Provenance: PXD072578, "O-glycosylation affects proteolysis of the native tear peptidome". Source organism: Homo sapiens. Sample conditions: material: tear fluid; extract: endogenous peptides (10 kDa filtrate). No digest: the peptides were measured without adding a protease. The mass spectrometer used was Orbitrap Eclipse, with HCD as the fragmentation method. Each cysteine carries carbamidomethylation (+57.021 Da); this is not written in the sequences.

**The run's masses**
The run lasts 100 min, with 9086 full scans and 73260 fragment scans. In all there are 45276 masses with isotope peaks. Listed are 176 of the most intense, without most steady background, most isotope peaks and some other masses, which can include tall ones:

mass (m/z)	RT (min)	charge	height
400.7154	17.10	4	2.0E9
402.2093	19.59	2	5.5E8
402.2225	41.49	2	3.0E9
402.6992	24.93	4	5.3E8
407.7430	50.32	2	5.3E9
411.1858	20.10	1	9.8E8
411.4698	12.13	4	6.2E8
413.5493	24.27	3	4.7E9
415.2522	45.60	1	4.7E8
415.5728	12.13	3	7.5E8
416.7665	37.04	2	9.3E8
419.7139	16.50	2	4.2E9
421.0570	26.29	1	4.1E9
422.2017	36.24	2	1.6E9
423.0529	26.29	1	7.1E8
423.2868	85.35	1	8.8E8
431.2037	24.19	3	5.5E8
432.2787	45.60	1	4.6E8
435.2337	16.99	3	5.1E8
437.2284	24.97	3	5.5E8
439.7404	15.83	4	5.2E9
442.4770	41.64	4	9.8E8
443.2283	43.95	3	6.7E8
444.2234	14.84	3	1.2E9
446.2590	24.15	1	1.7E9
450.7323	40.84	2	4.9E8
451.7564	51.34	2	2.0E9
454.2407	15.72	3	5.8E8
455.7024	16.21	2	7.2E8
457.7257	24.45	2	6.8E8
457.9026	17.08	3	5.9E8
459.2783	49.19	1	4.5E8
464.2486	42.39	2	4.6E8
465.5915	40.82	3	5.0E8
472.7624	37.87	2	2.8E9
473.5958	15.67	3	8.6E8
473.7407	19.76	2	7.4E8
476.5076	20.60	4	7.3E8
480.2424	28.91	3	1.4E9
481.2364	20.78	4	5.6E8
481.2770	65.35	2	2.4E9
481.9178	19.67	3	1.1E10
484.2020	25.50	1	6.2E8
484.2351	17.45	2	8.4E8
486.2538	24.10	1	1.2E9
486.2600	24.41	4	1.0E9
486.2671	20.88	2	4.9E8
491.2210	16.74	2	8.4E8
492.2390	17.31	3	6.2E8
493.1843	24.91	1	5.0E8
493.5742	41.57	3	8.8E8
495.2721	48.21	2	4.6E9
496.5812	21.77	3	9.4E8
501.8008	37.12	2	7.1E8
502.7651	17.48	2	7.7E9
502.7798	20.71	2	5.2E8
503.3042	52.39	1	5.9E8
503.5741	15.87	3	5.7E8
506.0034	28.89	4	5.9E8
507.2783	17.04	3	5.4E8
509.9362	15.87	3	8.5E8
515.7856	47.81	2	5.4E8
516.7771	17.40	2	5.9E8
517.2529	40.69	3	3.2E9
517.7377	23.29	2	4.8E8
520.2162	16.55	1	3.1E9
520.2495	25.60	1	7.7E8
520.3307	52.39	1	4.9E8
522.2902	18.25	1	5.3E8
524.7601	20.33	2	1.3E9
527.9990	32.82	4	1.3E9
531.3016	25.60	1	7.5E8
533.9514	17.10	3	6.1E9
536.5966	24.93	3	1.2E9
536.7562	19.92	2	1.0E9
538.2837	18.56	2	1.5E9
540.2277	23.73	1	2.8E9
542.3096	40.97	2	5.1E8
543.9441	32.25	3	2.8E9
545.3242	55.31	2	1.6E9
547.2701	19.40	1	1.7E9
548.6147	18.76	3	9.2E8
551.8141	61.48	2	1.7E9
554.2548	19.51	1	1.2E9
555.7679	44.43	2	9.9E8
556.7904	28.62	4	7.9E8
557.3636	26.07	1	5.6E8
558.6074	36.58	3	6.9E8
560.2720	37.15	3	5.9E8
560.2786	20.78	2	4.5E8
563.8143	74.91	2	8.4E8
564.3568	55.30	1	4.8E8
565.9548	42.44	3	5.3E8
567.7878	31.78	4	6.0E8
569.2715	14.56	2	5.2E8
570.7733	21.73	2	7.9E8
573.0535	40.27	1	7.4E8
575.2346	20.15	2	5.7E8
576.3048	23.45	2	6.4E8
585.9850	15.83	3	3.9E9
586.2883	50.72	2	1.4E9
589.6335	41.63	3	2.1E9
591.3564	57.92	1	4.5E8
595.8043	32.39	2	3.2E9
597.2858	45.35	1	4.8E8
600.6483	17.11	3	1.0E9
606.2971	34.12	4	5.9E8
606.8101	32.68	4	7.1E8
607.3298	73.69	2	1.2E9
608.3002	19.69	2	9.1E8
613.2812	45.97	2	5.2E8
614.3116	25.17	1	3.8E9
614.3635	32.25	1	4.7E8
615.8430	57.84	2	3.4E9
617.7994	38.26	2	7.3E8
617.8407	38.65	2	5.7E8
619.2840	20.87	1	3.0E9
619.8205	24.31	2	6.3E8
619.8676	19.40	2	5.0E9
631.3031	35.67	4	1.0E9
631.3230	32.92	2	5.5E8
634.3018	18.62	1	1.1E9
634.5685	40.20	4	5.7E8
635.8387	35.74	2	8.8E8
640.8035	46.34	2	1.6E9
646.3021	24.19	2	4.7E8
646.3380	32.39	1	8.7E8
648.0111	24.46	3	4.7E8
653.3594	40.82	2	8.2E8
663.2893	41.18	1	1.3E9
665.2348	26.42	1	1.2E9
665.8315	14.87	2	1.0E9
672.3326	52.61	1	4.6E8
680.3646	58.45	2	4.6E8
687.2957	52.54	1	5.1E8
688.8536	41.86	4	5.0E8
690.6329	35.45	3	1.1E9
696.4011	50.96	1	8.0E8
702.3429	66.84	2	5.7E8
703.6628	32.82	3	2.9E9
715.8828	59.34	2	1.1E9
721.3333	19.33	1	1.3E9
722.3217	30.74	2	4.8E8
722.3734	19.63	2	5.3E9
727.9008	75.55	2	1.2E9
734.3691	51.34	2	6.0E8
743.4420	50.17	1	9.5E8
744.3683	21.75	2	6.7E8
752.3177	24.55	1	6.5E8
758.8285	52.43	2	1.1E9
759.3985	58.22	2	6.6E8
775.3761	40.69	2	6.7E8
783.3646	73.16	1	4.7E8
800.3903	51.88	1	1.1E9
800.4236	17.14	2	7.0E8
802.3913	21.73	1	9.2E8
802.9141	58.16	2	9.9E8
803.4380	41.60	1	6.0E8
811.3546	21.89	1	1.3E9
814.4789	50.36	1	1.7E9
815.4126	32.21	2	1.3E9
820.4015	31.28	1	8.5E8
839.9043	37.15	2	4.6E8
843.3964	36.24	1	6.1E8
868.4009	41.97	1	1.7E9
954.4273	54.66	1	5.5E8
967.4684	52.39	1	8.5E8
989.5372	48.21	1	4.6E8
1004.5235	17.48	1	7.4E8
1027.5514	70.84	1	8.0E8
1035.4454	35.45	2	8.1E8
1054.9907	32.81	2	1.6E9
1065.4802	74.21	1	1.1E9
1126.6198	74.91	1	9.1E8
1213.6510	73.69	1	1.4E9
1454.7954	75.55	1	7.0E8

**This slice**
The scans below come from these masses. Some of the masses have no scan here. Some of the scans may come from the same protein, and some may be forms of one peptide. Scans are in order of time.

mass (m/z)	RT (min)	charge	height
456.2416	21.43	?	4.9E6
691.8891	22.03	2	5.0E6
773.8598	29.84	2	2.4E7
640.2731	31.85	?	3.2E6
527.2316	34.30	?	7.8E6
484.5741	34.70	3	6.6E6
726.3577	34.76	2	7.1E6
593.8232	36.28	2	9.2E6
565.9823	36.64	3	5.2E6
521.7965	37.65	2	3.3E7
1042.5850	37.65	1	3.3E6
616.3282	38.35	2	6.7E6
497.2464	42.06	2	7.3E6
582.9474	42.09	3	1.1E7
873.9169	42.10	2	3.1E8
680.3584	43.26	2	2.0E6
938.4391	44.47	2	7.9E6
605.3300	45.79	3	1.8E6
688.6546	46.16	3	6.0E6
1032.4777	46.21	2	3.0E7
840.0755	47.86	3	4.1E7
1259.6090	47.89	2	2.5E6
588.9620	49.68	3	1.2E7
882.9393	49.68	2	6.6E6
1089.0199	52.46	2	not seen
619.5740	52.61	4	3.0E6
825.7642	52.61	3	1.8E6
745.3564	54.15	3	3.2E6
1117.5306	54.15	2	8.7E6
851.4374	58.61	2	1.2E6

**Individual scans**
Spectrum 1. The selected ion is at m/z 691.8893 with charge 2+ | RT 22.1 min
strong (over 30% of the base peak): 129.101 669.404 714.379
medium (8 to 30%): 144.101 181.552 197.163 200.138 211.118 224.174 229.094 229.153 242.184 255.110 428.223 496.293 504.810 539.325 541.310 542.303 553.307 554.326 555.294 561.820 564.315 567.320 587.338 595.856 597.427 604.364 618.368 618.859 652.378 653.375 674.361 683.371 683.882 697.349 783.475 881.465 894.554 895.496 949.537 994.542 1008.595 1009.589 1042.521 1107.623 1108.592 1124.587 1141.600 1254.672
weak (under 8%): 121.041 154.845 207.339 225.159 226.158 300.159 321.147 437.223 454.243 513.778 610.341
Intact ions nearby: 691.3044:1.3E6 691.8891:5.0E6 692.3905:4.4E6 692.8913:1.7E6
What it could be: {"KLVGRDPKNNLE": "very high, 99%"}
From: Lipocalin-1 (LCN1, P31025)
Peaks accounted for:
714.379 → y6
1042.521 → y9 +GRD
1141.600 → y10 +V
1254.672 → y11 +L
242.184 → b2 +KL
669.404 → b6
894.554 → b8 +PK
1008.595 → b9 +N
504.810 → b9 2+
561.820 → b10 2+ +N
618.368 → b11 2+ +L
697.349 → y6-NH3
1124.587 → y10-NH3
224.174 → b2-H2O
225.159 → b2-NH3
652.378 → b6-NH3
496.293 → b9-NH3 2+
553.307 → b10-NH3 2+
683.371 → prec-NH3 2+
428.223 → internal VGRD
454.243 → internal PKNN

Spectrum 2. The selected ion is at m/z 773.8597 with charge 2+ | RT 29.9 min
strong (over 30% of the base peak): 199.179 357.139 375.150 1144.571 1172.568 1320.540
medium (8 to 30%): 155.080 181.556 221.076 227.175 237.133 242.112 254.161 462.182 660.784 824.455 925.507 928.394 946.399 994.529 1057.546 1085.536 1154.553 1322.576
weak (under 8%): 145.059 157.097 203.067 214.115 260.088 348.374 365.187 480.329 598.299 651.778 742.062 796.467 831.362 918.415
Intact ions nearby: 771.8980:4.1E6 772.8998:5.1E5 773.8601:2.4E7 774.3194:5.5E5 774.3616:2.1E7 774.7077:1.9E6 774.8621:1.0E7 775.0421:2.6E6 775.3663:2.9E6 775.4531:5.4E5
What it could be: {"LIPRQSETCSPGSD": "very high, 99%"}
From: Lipocalin-1 (LCN1, P31025) (or a close relative)
Peaks accounted for:
221.076 → y2 +SD
375.150 → y4 +PG
462.182 → y5 +S
1320.540 → y12
227.175 → b2 +LI
480.329 → b4 +PR
824.455 → b7 +QSE
925.507 → b8 +T
1085.536 → b9 +C
1172.568 → b10 +S
203.067 → y2-H2O
260.088 → y3-H2O
357.139 → y4-H2O
1154.553 → b10-H2O
199.179 → a2
796.467 → a7
1057.546 → a9
1144.571 → a10
145.059 → internal GS
155.080 → internal PG
242.112 → internal SPG
254.161 → internal PR

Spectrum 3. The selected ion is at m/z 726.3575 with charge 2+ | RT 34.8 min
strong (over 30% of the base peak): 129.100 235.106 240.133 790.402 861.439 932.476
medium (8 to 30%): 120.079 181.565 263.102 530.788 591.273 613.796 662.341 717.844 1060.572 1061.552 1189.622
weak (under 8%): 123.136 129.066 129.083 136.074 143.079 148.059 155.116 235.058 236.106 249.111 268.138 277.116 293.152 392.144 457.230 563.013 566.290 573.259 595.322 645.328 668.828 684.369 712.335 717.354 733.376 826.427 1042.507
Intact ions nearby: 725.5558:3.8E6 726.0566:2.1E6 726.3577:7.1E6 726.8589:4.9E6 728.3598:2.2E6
What it could be: {"DFEKAAGARGLSTE": "very high, 99%"}
From: Lipocalin-1 (LCN1, P31025) (or a close relative)
Peaks accounted for:
148.059 → y1 +E
249.111 → y2 +T
662.341 → y6
733.376 → y7 +A
790.402 → y8 +G
861.439 → y9 +A
932.476 → y10 +A
1060.572 → y11 +K
530.788 → y11 2+
1189.622 → y12 +E
263.102 → b2 +DF
392.144 → b3 +E
591.273 → b5 +KA
573.259 → b5-H2O
235.106 → a2
717.354 → prec-H2O 2+
717.844 → prec-NH3 2+
129.066 → internal AG
143.079 → internal AA
277.116 → internal FE
120.079 → imm. F

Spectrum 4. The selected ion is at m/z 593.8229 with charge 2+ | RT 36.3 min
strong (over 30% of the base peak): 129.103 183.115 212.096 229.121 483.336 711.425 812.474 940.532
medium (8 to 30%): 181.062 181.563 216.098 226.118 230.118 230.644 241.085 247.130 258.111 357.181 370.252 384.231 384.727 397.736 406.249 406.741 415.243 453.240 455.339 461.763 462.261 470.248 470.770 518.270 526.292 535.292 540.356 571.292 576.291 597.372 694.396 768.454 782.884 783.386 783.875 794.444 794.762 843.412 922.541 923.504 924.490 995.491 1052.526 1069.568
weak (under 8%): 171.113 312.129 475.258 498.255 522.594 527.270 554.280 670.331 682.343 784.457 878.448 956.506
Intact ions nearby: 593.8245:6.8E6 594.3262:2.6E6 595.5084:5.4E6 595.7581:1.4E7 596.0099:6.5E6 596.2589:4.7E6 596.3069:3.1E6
What it could be: {"KLGALGGNTQEV": "very high, 99%"}
From: Pancreatic adenocarcinoma up-regulated factor (ZG16B, Q96DA0)
Peaks accounted for:
247.130 → y2 +EV
370.252 → b4
483.336 → b5 +L
540.356 → b6 +G
597.372 → b7 +G
711.425 → b8 +N
812.474 → b9 +T
406.741 → b9 2+
940.532 → b10 +Q
470.770 → b10 2+
1069.568 → b11 +E
535.292 → b11 2+
229.121 → y2-H2O
357.181 → y3-H2O
694.396 → b8-NH3
397.736 → b9-H2O 2+
923.504 → b10-NH3
461.763 → b10-H2O 2+
462.261 → b10-NH3 2+
526.292 → b11-H2O 2+
455.339 → a5
171.113 → internal LG
230.118 → internal TQ
258.111 → internal QE

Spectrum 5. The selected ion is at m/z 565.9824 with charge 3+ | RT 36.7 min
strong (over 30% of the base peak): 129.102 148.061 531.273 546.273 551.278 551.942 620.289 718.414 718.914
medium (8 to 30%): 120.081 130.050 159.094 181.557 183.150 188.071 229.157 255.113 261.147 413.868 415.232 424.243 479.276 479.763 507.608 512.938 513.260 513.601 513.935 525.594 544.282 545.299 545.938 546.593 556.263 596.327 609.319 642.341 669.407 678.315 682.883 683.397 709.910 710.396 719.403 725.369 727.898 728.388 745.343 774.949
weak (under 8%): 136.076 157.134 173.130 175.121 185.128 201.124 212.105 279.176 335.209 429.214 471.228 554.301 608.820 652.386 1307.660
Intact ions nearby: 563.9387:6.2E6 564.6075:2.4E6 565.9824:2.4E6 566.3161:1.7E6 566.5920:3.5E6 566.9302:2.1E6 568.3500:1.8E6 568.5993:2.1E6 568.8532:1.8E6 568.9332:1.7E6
Against scan 1, this peptide measures about 313.16 Da heavier. Recurring here: scan 1's b6. Shifted by that mass, divided by the ion's charge: scan 1's b10 2+ to 718.414 (b13 2+ here), b11 2+ to 774.949 (b14 2+ here).
What it could be: {"KLVGRDPKNNLEALE": "high, 90%"}
From: Lipocalin-1 (LCN1, P31025)
Peaks accounted for:
148.061 → y1 +E
261.147 → y2 +L
727.898 → y13 2+
669.407 → b6
335.209 → b6 2+
682.883 → b12 2+
718.414 → b13 2+ +A
774.949 → b14 2+ +L
130.050 → y1-H2O
652.386 → b6-NH3
718.914 → b13 2+ isotope

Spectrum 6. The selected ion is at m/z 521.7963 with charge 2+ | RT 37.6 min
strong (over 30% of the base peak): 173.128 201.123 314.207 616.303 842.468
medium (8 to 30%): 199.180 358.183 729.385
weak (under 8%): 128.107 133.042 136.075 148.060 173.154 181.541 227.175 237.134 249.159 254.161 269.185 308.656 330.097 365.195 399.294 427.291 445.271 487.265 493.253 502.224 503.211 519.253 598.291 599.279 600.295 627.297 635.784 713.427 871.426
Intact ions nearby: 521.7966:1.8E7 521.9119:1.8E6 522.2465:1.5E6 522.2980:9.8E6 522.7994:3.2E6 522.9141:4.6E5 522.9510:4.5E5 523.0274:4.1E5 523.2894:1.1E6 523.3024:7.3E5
What it could be: {"SILIPRQSE": "very high, 99%"}
From: Lipocalin-1 (LCN1, P31025) (or a close relative)
Peaks accounted for:
148.060 → y1 +E
519.253 → y4 +RQS
616.303 → y5 +P
308.656 → y5 2+
729.385 → y6 +I
365.195 → y6 2+
842.468 → y7 +L
201.123 → b2 +SI
314.207 → b3 +L
427.291 → b4 +I
502.224 → y4-NH3
598.291 → y5-H2O
599.279 → y5-NH3
173.128 → a2
399.294 → a4
199.180 → internal IL-CO
227.175 → internal IL
254.161 → internal PR

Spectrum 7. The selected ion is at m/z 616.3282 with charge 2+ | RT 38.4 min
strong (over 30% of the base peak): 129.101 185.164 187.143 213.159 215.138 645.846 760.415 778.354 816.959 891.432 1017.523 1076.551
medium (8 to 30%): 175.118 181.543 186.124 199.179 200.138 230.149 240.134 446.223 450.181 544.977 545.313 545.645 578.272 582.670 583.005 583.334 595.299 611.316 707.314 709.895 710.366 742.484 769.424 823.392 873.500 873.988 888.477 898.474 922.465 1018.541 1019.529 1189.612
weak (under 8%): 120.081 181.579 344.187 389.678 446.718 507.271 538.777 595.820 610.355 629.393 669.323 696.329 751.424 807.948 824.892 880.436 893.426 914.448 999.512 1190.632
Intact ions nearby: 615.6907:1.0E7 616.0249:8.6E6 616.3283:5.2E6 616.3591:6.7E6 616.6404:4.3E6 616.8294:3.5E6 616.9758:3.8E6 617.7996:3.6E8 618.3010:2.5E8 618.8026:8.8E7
What it could be: {"TLEGGNLEAKVT": "high, 90%"}
From: Lipocalin-1 (LCN1, P31025)
Peaks accounted for:
888.477 → y9
1017.523 → y10 +E
215.138 → b2 +TL
344.187 → b3 +E
507.271 → b10 2+
999.512 → y10-H2O
187.143 → a2
Apparently also in the isolation window: VLITKTLGKIAEKCDR (3+, m/z 615.69): y1 175.118, b2 213.159, y3 450.181, y4 578.272, y5 707.314, y6 778.354, y7 891.432, y8 1019.529, y9 1076.551

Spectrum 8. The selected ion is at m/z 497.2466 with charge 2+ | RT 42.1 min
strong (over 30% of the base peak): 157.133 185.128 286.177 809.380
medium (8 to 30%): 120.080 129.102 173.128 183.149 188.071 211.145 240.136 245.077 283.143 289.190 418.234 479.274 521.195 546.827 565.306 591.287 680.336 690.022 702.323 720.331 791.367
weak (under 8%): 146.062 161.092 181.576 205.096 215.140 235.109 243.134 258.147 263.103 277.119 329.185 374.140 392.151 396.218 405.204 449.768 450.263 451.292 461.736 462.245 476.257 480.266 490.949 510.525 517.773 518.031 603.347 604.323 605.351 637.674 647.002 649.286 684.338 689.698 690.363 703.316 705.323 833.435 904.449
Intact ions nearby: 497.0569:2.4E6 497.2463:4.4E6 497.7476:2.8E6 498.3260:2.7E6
What it could be: {"ALEDFEKAA": "very high, 99%"}
From: Lipocalin-1 (LCN1, P31025) (or a close relative)
Peaks accounted for:
161.092 → y2 +AA
289.190 → y3 +K
418.234 → y4 +E
565.306 → y5 +F
680.336 → y6 +D
809.380 → y7 +E
461.736 → y8 2+ +L
185.128 → b2 +AL
705.323 → b6
904.449 → b8 +KA
791.367 → y7-H2O
157.133 → a2
286.177 → a3
240.136 → internal EK-H2O
245.077 → internal ED
258.147 → internal EK
277.119 → internal FE
329.185 → internal EKA
374.140 → internal EDF-H2O
392.151 → internal EDF
476.257 → internal FEKA
521.195 → internal EDFE
120.080 → imm. F

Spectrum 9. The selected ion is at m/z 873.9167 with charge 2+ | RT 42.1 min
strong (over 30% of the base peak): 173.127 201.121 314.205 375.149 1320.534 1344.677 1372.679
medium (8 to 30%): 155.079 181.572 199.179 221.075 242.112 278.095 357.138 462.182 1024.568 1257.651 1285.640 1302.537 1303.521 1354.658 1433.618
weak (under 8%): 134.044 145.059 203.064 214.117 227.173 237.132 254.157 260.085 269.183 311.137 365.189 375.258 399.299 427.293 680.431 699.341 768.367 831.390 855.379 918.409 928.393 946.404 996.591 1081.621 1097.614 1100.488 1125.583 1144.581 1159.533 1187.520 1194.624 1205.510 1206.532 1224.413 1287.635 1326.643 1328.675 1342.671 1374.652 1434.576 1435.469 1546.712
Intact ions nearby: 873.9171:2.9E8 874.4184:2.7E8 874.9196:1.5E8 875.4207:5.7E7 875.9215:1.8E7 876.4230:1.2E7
Against scan 2, this peptide measures about 200.11 Da heavier. Shared peaks include that scan's y2, y4, y5 and y12. Moved by the same mass: scan 2's b2 to 427.293 (b4 here), b4 to 680.431 (b6 here), b7 to 1024.568 (b9 here), b9 to 1285.640 (b11 here), b10 to 1372.679 (b12 here).
What it could be: {"SILIPRQSETCSPGSD": "very high, 99%"}
From: Lipocalin-1 (LCN1, P31025) (or a close relative)
Peaks accounted for:
134.044 → y1 +D
221.075 → y2 +S
278.095 → y3 +G
375.149 → y4 +P
462.182 → y5 +S
1320.534 → y12
1433.618 → y13 +I
1546.712 → y14 +L
201.121 → b2 +SI
314.205 → b3 +L
427.293 → b4 +I
680.431 → b6 +PR
1024.568 → b9 +QSE
1285.640 → b11 +TC
1372.679 → b12 +S
203.064 → y2-H2O
260.085 → y3-H2O
357.138 → y4-H2O
1302.537 → y12-H2O
1303.521 → y12-NH3
1354.658 → b12-H2O
173.127 → a2
1257.651 → a11
1344.677 → a12
145.059 → internal GS
155.079 → internal PG
199.179 → internal IL-CO
227.173 → internal IL
242.112 → internal SPG
254.157 → internal PR
699.341 → internal PRQSET

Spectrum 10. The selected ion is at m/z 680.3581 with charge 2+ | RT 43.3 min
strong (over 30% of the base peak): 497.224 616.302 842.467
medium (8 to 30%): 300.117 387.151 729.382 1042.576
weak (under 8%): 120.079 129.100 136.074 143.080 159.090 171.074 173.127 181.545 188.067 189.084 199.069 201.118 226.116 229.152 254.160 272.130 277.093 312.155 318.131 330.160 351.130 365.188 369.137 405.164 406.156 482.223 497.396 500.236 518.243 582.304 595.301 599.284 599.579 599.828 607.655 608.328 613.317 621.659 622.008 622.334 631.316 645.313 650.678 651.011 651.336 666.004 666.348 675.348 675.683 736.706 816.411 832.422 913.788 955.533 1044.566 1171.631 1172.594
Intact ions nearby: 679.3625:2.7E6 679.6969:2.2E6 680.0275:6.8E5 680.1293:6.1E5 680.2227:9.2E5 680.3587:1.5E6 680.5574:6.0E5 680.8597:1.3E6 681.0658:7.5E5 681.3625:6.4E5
Against scan 6, this peptide measures about 317.12 Da heavier. The peaks in common include that scan's y5, y6 and y7. Shifted by that mass: scan 6's b2 to 518.243 (b5 here), b3 to 631.316 (b6 here).
What it could be: {"STESILIPRQSE": "very high, 99%"}
From: Lipocalin-1 (LCN1, P31025) (or a close relative)
Peaks accounted for:
616.302 → y5
729.382 → y6 +I
842.467 → y7 +L
955.533 → y8 +I
1042.576 → y9 +S
1171.631 → y10 +E
189.084 → b2 +ST
318.131 → b3 +E
405.164 → b4 +S
518.243 → b5 +I
631.316 → b6 +L
599.284 → y5-NH3
171.074 → b2-H2O
300.117 → b3-H2O
387.151 → b4-H2O
500.236 → b5-H2O
613.317 → b6-H2O

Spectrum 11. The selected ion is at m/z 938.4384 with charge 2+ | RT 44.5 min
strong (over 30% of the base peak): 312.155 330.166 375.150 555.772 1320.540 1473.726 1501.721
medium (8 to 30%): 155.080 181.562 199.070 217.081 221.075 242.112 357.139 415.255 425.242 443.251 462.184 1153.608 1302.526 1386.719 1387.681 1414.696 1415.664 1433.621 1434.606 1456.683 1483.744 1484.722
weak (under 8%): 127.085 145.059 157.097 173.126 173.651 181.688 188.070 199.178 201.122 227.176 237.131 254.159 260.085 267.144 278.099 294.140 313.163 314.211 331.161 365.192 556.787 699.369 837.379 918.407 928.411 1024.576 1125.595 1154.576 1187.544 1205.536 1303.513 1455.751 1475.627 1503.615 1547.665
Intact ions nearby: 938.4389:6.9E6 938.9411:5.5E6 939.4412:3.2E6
Relative to scan 9, the neutral mass is about 129.04 Da heavier. Recurring here: scan 9's y2, y3, y4, y5, y12 and y13. Moved by the same mass: that scan's b2 to 330.166 (b3 here), b3 to 443.251 (b4 here), b9 to 1153.608 (b10 here), b11 to 1414.696 (b12 here), b12 to 1501.721 (b13 here).
What it could be: {"ESILIPRQSETCSPGSD": "very high, 99%"}
From: Lipocalin-1 (LCN1, P31025) (or a close relative)
Peaks accounted for:
221.075 → y2 +SD
278.099 → y3 +G
375.150 → y4 +P
462.184 → y5 +S
1320.540 → y12
1433.621 → y13 +I
217.081 → b2 +ES
330.166 → b3 +I
443.251 → b4 +L
1024.576 → b9
1153.608 → b10 +E
1414.696 → b12 +TC
1501.721 → b13 +S
260.085 → y3-H2O
357.139 → y4-H2O
1302.526 → y12-H2O
1303.513 → y12-NH3
199.070 → b2-H2O
312.155 → b3-H2O
425.242 → b4-H2O
1483.744 → b13-H2O
1484.722 → b13-NH3
415.255 → a4
1473.726 → a13
127.085 → internal PG-CO
145.059 → internal GS
155.080 → internal PG
199.178 → internal IL-CO
201.122 → internal SI
227.176 → internal IL
242.112 → internal SPG
254.159 → internal PR

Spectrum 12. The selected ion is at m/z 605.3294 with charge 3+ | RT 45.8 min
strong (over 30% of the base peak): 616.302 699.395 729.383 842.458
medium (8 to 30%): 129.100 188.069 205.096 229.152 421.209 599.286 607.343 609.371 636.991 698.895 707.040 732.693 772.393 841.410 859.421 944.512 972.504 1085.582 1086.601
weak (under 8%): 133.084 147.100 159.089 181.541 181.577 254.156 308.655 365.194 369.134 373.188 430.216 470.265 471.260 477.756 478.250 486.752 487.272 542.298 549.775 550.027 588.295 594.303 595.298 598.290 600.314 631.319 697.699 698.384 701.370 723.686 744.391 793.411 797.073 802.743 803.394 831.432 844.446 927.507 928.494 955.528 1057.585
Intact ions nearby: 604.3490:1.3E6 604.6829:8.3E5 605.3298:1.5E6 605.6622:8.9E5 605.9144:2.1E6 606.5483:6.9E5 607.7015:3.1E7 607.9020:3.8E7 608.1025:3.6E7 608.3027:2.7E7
Against scan 10, this peptide measures about 454.26 Da heavier. The peaks in common include that scan's y5, y6 and y7. Moved by the same mass: scan 10's b3 to 772.393 (b8 here), b4 to 859.421 (b9 here), b5 to 972.504 (b10 here), b6 to 1085.582 (b11 here).
What it could be: {"GARGLSTESILIPRQSE": "high, 90%"}
From: Lipocalin-1 (LCN1, P31025) (or a close relative)
Peaks accounted for:
616.302 → y5
308.655 → y5 2+
729.383 → y6 +I
365.194 → y6 2+
842.458 → y7 +L
542.298 → b6
772.393 → b8 +TE
859.421 → b9 +S
430.216 → b9 2+
972.504 → b10 +I
486.752 → b10 2+
1085.582 → b11 +L
598.290 → y5-H2O
599.286 → y5-NH3
841.410 → b9-H2O
421.209 → b9-H2O 2+
477.756 → b10-H2O 2+
478.250 → b10-NH3 2+
744.391 → a8
944.512 → a10
1057.585 → a11

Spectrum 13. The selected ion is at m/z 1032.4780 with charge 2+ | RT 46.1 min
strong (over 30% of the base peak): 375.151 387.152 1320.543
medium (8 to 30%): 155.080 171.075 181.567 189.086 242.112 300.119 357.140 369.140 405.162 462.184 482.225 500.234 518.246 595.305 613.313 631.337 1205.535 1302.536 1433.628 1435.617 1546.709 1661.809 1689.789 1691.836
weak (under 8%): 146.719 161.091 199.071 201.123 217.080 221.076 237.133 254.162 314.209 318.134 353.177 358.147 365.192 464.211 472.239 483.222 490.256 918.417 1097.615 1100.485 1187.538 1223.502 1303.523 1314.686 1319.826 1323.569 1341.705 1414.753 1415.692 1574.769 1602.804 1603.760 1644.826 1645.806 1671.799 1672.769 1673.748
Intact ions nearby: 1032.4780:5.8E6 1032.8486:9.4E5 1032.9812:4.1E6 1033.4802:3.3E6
Relative to scan 11, this peptide measures about 188.08 Da heavier. Shared peaks include that scan's y2, y4, y5, y12 and y13. Shifted by that mass: that scan's b2 to 405.162 (b4 here), b3 to 518.246 (b5 here), b4 to 631.337 (b6 here), b10 to 1341.705 (b12 here), b12 to 1602.804 (b14 here).
What it could be: {"STESILIPRQSETCSPGSD": "very high, 99%"}
From: Lipocalin-1 (LCN1, P31025) (or a close relative)
Peaks accounted for:
221.076 → y2 +SD
375.151 → y4 +PG
462.184 → y5 +S
1223.502 → y11
1320.543 → y12 +P
1433.628 → y13 +I
1546.709 → y14 +L
189.086 → b2 +ST
318.134 → b3 +E
405.162 → b4 +S
518.246 → b5 +I
631.337 → b6 +L
1341.705 → b12
1602.804 → b14 +TC
1689.789 → b15 +S
357.140 → y4-H2O
1302.536 → y12-H2O
1303.523 → y12-NH3
171.075 → b2-H2O
300.119 → b3-H2O
387.152 → b4-H2O
500.234 → b5-H2O
613.313 → b6-H2O
1671.799 → b15-H2O
1672.769 → b15-NH3
161.091 → a2
1661.809 → a15
155.080 → internal PG
199.071 → internal ES-H2O
201.123 → internal SI
217.080 → internal ES
242.112 → internal SPG
254.162 → internal PR
314.209 → internal SIL

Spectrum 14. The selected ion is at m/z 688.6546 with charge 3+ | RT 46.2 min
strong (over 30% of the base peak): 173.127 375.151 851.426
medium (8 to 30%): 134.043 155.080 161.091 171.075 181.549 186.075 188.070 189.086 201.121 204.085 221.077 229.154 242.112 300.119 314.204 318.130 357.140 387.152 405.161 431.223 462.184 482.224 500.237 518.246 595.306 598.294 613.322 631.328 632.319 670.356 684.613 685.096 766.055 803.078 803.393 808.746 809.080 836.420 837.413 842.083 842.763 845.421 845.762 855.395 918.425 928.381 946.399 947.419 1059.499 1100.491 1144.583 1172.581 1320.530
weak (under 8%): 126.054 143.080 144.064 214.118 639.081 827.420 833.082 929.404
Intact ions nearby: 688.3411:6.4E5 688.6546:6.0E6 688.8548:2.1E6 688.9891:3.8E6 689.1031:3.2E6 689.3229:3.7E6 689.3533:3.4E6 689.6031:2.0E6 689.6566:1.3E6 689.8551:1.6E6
The same neutral mass as scan 13, at another charge and at about the same time. Recurring here: scan 13's b3, b4, b5, b6, y2, y4, y5 and y12.
What it could be: {"STESILIPRQSETCSPGSD": "very high, 99%"}
From: Lipocalin-1 (LCN1, P31025) (or a close relative)
Peaks accounted for:
134.043 → y1 +D
221.077 → y2 +S
375.151 → y4 +PG
462.184 → y5 +S
1320.530 → y12
189.086 → b2 +ST
318.130 → b3 +E
405.161 → b4 +S
518.246 → b5 +I
631.328 → b6 +L
845.421 → b15 2+
357.140 → y4-H2O
171.075 → b2-H2O
300.119 → b3-H2O
387.152 → b4-H2O
500.237 → b5-H2O
613.322 → b6-H2O
161.091 → a2
242.112 → internal SPG
598.294 → internal PRQSE

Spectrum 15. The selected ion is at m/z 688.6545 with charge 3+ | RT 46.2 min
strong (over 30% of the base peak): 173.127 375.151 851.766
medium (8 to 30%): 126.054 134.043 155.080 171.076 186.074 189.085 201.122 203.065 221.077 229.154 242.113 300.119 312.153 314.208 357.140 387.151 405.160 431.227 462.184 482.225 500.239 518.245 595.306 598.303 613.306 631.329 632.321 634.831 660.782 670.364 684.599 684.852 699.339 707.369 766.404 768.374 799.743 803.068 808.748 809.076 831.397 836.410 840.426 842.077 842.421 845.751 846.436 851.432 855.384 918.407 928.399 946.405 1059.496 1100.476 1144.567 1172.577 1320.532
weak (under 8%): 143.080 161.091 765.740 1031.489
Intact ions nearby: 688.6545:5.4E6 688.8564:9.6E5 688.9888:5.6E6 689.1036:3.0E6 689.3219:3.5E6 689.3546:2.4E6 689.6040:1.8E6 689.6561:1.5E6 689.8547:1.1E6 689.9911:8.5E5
The same neutral mass as scan 13, at another charge and at about the same time. Shared peaks include scan 13's b2, b4, b5, b6, y2, y4, y5 and y12.
What it could be: {"STESILIPRQSETCSPGSD": "very high, 99%"}
From: Lipocalin-1 (LCN1, P31025) (or a close relative)
Peaks accounted for:
134.043 → y1 +D
221.077 → y2 +S
375.151 → y4 +PG
462.184 → y5 +S
1320.532 → y12
660.782 → y12 2+
189.085 → b2 +ST
405.160 → b4 +ES
518.245 → b5 +I
631.329 → b6 +L
203.065 → y2-H2O
357.140 → y4-H2O
171.076 → b2-H2O
300.119 → b3-H2O
387.151 → b4-H2O
500.239 → b5-H2O
836.410 → b15-H2O 2+
161.091 → a2
242.113 → internal SPG
314.208 → internal SIL
699.339 → internal PRQSET

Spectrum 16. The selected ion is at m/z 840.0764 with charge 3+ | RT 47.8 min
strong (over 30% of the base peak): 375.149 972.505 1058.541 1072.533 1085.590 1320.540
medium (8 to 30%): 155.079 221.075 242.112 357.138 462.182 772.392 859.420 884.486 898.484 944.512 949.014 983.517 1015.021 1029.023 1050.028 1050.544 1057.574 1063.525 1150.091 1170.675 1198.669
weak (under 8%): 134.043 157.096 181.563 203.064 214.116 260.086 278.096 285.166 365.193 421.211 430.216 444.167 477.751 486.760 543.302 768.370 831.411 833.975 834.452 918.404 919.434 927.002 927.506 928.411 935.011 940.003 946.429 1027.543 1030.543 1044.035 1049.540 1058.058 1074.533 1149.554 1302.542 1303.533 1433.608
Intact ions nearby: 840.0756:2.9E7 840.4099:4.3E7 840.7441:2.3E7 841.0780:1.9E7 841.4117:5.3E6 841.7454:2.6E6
Compared with scan 14, this peptide measures about 454.27 Da heavier. Shared peaks include that scan's y1, y2, y4, y5 and y12. Moved by the same mass, divided by the ion's charge: scan 14's b3 to 772.392 (b8 here), b4 to 859.420 (b9 here), b5 to 972.505 (b10 here), b6 to 1085.590 (b11 here), b15 2+ to 1072.533 (b20 2+ here).
What it could be: {"GARGLSTESILIPRQSETCSPGSD": "very high, 99%"}
From: Lipocalin-1 (LCN1, P31025) (or a close relative)
Peaks accounted for:
134.043 → y1 +D
221.075 → y2 +S
278.096 → y3 +G
375.149 → y4 +P
462.182 → y5 +S
1320.540 → y12
1433.608 → y13 +I
285.166 → b3 +GAR
772.392 → b8
859.420 → b9 +S
430.216 → b9 2+
972.505 → b10 +I
486.760 → b10 2+
1085.590 → b11 +L
543.302 → b11 2+
1198.669 → b12 +I
833.975 → b16 2+
898.484 → b17 2+ +E
949.014 → b18 2+ +T
1029.023 → b19 2+ +C
1072.533 → b20 2+ +S
203.064 → y2-H2O
260.086 → y3-H2O
357.138 → y4-H2O
444.167 → y5-H2O
1302.542 → y12-H2O
1303.533 → y12-NH3
421.211 → b9-H2O 2+
477.751 → b10-H2O 2+
940.003 → b18-H2O 2+
1063.525 → b20-H2O 2+
944.512 → a10
1170.675 → a12
155.079 → internal PG
242.112 → internal SPG

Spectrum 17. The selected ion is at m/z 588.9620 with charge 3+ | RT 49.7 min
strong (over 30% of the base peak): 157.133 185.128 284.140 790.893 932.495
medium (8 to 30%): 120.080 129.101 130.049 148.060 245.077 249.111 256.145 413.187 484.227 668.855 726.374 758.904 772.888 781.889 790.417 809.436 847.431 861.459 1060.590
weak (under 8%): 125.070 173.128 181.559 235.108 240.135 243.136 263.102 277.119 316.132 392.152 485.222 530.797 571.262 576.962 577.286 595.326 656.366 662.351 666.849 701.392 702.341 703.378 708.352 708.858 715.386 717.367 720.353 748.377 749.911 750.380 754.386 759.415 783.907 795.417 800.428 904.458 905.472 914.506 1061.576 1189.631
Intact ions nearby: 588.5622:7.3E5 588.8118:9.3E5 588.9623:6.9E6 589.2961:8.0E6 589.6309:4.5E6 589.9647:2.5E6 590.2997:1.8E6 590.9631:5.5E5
Against scan 3, this peptide measures about 313.16 Da heavier. The peaks in common include that scan's y1, y2, y6, y8, y10, y11, y11 2+ and y12. Shifted by that mass: scan 3's b5 to 904.458 (b8 here).
What it could be: {"ALEDFEKAAGARGLSTE": "very high, 99%"}
From: Lipocalin-1 (LCN1, P31025) (or a close relative)
Peaks accounted for:
148.060 → y1 +E
249.111 → y2 +T
662.351 → y6
790.417 → y8 +GA
861.459 → y9 +A
932.495 → y10 +A
1060.590 → y11 +K
530.797 → y11 2+
1189.631 → y12 +E
595.326 → y12 2+
668.855 → y13 2+ +F
726.374 → y14 2+ +D
790.893 → y15 2+ +E
847.431 → y16 2+ +L
185.128 → b2 +AL
904.458 → b8
715.386 → b14 2+
758.904 → b15 2+ +S
809.436 → b16 2+ +T
130.049 → y1-H2O
717.367 → y14-H2O 2+
781.889 → y15-H2O 2+
750.380 → b15-NH3 2+
800.428 → b16-H2O 2+
157.133 → a2
243.136 → internal LE
392.152 → internal EDF
120.080 → imm. F

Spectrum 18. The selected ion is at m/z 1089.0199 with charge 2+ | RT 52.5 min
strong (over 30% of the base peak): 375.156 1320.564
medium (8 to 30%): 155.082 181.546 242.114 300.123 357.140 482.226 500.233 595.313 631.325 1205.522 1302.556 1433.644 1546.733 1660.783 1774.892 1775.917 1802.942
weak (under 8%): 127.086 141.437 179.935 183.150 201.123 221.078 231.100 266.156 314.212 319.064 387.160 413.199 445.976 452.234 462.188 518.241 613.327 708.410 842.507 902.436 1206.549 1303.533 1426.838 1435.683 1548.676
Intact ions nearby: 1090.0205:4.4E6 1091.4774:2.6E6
Against scan 14, the neutral mass is about 113.08 Da heavier. Shared peaks include that scan's y2, y4 and y5. Moved by the same mass: that scan's b4 to 518.241 (b5 here), b5 to 631.325 (b6 here), y12 to 1433.644 (y13 here).
What it could be: {"LSTESILIPRQSETCSPGSD": "high, 90%"}
From: Lipocalin-1 (LCN1, P31025) (or a close relative)
Peaks accounted for:
221.078 → y2 +SD
375.156 → y4 +PG
462.188 → y5 +S
1320.564 → y12
1433.644 → y13 +I
1546.733 → y14 +L
201.123 → b2 +LS
518.241 → b5 +TES
631.325 → b6 +I
1802.942 → b16
357.140 → y4-H2O
1302.556 → y12-H2O
1303.533 → y12-NH3
413.199 → b4-H2O
500.233 → b5-H2O
613.327 → b6-H2O
127.086 → internal PG-CO
155.082 → internal PG
231.100 → internal TE
242.114 → internal SPG
314.212 → internal SIL

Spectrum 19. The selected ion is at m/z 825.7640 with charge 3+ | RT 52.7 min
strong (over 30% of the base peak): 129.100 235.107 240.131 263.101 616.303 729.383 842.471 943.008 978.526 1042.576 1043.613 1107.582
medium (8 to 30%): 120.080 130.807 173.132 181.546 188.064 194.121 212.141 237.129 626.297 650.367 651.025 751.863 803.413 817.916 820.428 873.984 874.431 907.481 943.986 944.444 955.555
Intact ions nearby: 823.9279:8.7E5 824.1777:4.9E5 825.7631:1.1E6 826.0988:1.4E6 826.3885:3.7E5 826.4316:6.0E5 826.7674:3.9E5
Compared with scan 12, the neutral mass is about 661.30 Da heavier. Recurring here: that scan's y5, y6 and y7.
What it could be: {"DFEKAAGARGLSTESILIPRQSE": "high, 90%"}
From: Lipocalin-1 (LCN1, P31025) (or a close relative)
Peaks accounted for:
616.303 → y5
729.383 → y6 +I
842.471 → y7 +L
955.555 → y8 +I
1042.576 → y9 +S
907.481 → y17 2+
943.008 → y18 2+ +A
978.526 → y19 2+ +A
263.101 → b2 +DF
751.863 → b15-H2O 2+
235.107 → a2
120.080 → imm. F

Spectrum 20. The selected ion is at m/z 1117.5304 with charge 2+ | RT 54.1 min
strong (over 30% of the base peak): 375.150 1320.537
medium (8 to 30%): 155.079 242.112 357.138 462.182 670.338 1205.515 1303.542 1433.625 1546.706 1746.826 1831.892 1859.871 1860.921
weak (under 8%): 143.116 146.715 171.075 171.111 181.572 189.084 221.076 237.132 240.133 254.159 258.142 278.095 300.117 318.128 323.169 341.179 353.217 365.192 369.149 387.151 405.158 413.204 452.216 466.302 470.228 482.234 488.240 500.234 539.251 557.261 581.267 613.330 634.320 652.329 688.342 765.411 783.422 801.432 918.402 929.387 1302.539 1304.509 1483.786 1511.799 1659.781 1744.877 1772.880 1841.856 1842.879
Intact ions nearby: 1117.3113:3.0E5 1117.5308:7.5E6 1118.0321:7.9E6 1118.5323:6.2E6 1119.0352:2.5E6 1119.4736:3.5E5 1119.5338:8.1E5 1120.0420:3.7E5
Relative to scan 18, this peptide measures about 57.02 Da heavier. The peaks in common include scan 18's y2, y4, y5, y12, y13 and y14. Moved by the same mass: that scan's b2 to 258.142 (b3 here), b6 to 688.342 (b7 here).
What it could be: {"GLSTESILIPRQSETCSPGSD": "very high, 99%"}
From: Lipocalin-1 (LCN1, P31025) (or a close relative)
Peaks accounted for:
221.076 → y2 +SD
278.095 → y3 +G
375.150 → y4 +P
462.182 → y5 +S
1320.537 → y12
1433.625 → y13 +I
1546.706 → y14 +L
1659.781 → y15 +I
1746.826 → y16 +S
171.111 → b2 +GL
258.142 → b3 +S
488.240 → b5 +TE
688.342 → b7 +SI
801.432 → b8 +L
1511.799 → b14
1772.880 → b16 +TC
357.138 → y4-H2O
1302.539 → y12-H2O
240.133 → b3-H2O
341.179 → b4-H2O
470.228 → b5-H2O
557.261 → b6-H2O
670.338 → b7-H2O
783.422 → b8-H2O
1842.879 → b17-NH3
143.116 → a2
1744.877 → a16
155.079 → internal PG
171.075 → internal ST-H2O
189.084 → internal ST
242.112 → internal SPG
254.159 → internal PR
300.117 → internal STE-H2O
318.128 → internal STE
405.158 → internal STES
1303.542 → y12-H2O isotope

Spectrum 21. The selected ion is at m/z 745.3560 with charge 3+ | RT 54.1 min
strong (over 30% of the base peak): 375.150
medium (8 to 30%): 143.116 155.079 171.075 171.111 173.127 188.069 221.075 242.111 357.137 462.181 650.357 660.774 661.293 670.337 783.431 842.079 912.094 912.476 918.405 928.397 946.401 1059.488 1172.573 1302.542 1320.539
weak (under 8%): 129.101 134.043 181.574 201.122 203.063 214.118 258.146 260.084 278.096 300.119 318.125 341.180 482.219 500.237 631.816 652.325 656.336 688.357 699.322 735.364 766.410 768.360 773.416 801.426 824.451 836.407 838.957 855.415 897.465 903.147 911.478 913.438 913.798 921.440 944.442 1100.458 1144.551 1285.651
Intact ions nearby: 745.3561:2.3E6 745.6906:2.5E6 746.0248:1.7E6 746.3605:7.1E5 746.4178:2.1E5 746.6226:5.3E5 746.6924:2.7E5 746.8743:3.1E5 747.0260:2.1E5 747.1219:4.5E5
Same neutral mass as scan 20, at another charge and at about the same time. Recurring here: that scan's b3, b7, b8, y2, y3, y4, y5 and y12.
What it could be: {"GLSTESILIPRQSETCSPGSD": "very high, 99%"}
From: Lipocalin-1 (LCN1, P31025) (or a close relative)
Peaks accounted for:
134.043 → y1 +D
221.075 → y2 +S
278.096 → y3 +G
375.150 → y4 +P
462.181 → y5 +S
1320.539 → y12
660.774 → y12 2+
171.111 → b2 +GL
258.146 → b3 +S
688.357 → b7
801.426 → b8 +L
203.063 → y2-H2O
260.084 → y3-H2O
357.137 → y4-H2O
1302.542 → y12-H2O
341.180 → b4-H2O
670.337 → b7-H2O
783.431 → b8-H2O
921.440 → b17-H2O 2+
143.116 → a2
155.079 → internal PG
173.127 → internal LS-CO
201.122 → internal LS
242.111 → internal SPG
300.119 → internal STE-H2O
318.125 → internal STE

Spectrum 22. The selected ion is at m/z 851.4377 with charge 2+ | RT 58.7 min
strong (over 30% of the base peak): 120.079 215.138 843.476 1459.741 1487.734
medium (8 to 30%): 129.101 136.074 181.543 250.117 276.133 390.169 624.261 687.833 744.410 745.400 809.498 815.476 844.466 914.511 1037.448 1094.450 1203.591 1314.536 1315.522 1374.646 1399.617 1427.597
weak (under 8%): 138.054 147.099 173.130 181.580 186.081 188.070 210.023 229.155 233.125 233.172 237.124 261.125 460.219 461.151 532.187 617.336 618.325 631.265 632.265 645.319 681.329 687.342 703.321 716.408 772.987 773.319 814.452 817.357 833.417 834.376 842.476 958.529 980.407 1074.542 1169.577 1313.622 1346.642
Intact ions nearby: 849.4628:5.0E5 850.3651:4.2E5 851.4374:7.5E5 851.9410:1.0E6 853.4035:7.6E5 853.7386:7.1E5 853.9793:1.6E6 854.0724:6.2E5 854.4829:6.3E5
What it could be: {"AGFRNVVVACENGLPV": "very high, 99%"}
From: Angiogenin (ANG, P03950)
Peaks accounted for:
215.138 → y2 +PV
276.133 → b3 +AGF
744.410 → b7
843.476 → b8 +V
914.511 → b9 +A
1074.542 → b10 +C
1203.591 → b11 +E
1374.646 → b13 +NG
687.833 → b13 2+
1487.734 → b14 +L
1459.741 → a14
120.079 → imm. F

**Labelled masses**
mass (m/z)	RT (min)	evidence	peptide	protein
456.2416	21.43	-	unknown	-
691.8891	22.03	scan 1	KLVGRDPKNNLE	LCN1
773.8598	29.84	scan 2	LIPRQSETCSPGSD	LCN1 (or a close relative)
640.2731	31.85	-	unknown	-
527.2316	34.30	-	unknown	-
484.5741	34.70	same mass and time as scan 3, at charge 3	DFEKAAGARGLSTE	LCN1 (or a close relative)
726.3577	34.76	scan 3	DFEKAAGARGLSTE	LCN1 (or a close relative)
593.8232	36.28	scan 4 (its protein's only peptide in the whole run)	KLGALGGNTQEV	ZG16B (rests on one peptide)
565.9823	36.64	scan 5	KLVGRDPKNNLEALE	LCN1
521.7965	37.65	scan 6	SILIPRQSE	LCN1 (or a close relative)
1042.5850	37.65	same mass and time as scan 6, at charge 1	SILIPRQSE	LCN1 (or a close relative)
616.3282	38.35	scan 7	TLEGGNLEAKVT	LCN1
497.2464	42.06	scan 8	ALEDFEKAA	LCN1 (or a close relative)
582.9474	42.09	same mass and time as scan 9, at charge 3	SILIPRQSETCSPGSD	LCN1 (or a close relative)
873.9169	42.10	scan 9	SILIPRQSETCSPGSD	LCN1 (or a close relative)
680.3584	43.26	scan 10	STESILIPRQSE	LCN1 (or a close relative)
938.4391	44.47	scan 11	ESILIPRQSETCSPGSD	LCN1 (or a close relative)
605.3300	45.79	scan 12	GARGLSTESILIPRQSE	LCN1 (or a close relative)
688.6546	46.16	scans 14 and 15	STESILIPRQSETCSPGSD	LCN1 (or a close relative)
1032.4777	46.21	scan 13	STESILIPRQSETCSPGSD	LCN1 (or a close relative)
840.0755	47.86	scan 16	GARGLSTESILIPRQSETCSPGSD	LCN1 (or a close relative)
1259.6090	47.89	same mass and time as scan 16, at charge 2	GARGLSTESILIPRQSETCSPGSD	LCN1 (or a close relative)
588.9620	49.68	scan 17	ALEDFEKAAGARGLSTE	LCN1 (or a close relative)
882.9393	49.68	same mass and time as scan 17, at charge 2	ALEDFEKAAGARGLSTE	LCN1 (or a close relative)
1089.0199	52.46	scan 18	LSTESILIPRQSETCSPGSD	LCN1 (or a close relative)
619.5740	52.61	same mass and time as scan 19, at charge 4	DFEKAAGARGLSTESILIPRQSE	LCN1 (or a close relative)
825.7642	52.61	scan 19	DFEKAAGARGLSTESILIPRQSE	LCN1 (or a close relative)
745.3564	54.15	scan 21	GLSTESILIPRQSETCSPGSD	LCN1 (or a close relative)
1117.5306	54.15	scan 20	GLSTESILIPRQSETCSPGSD	LCN1 (or a close relative)
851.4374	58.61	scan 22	AGFRNVVVACENGLPV	ANG

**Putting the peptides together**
- Scans 1, 2, 3, 5, 6, 7, 8, 9, 10, 11, 12, 13, 14, 15, 16, 17, 18, 19, 20 and 21: 17 peptides of Lipocalin-1 (LCN1, P31025). These scans cover residues 61-72 and 132-176 of its 176 residues. 14 of the peptides could also come from a close relative.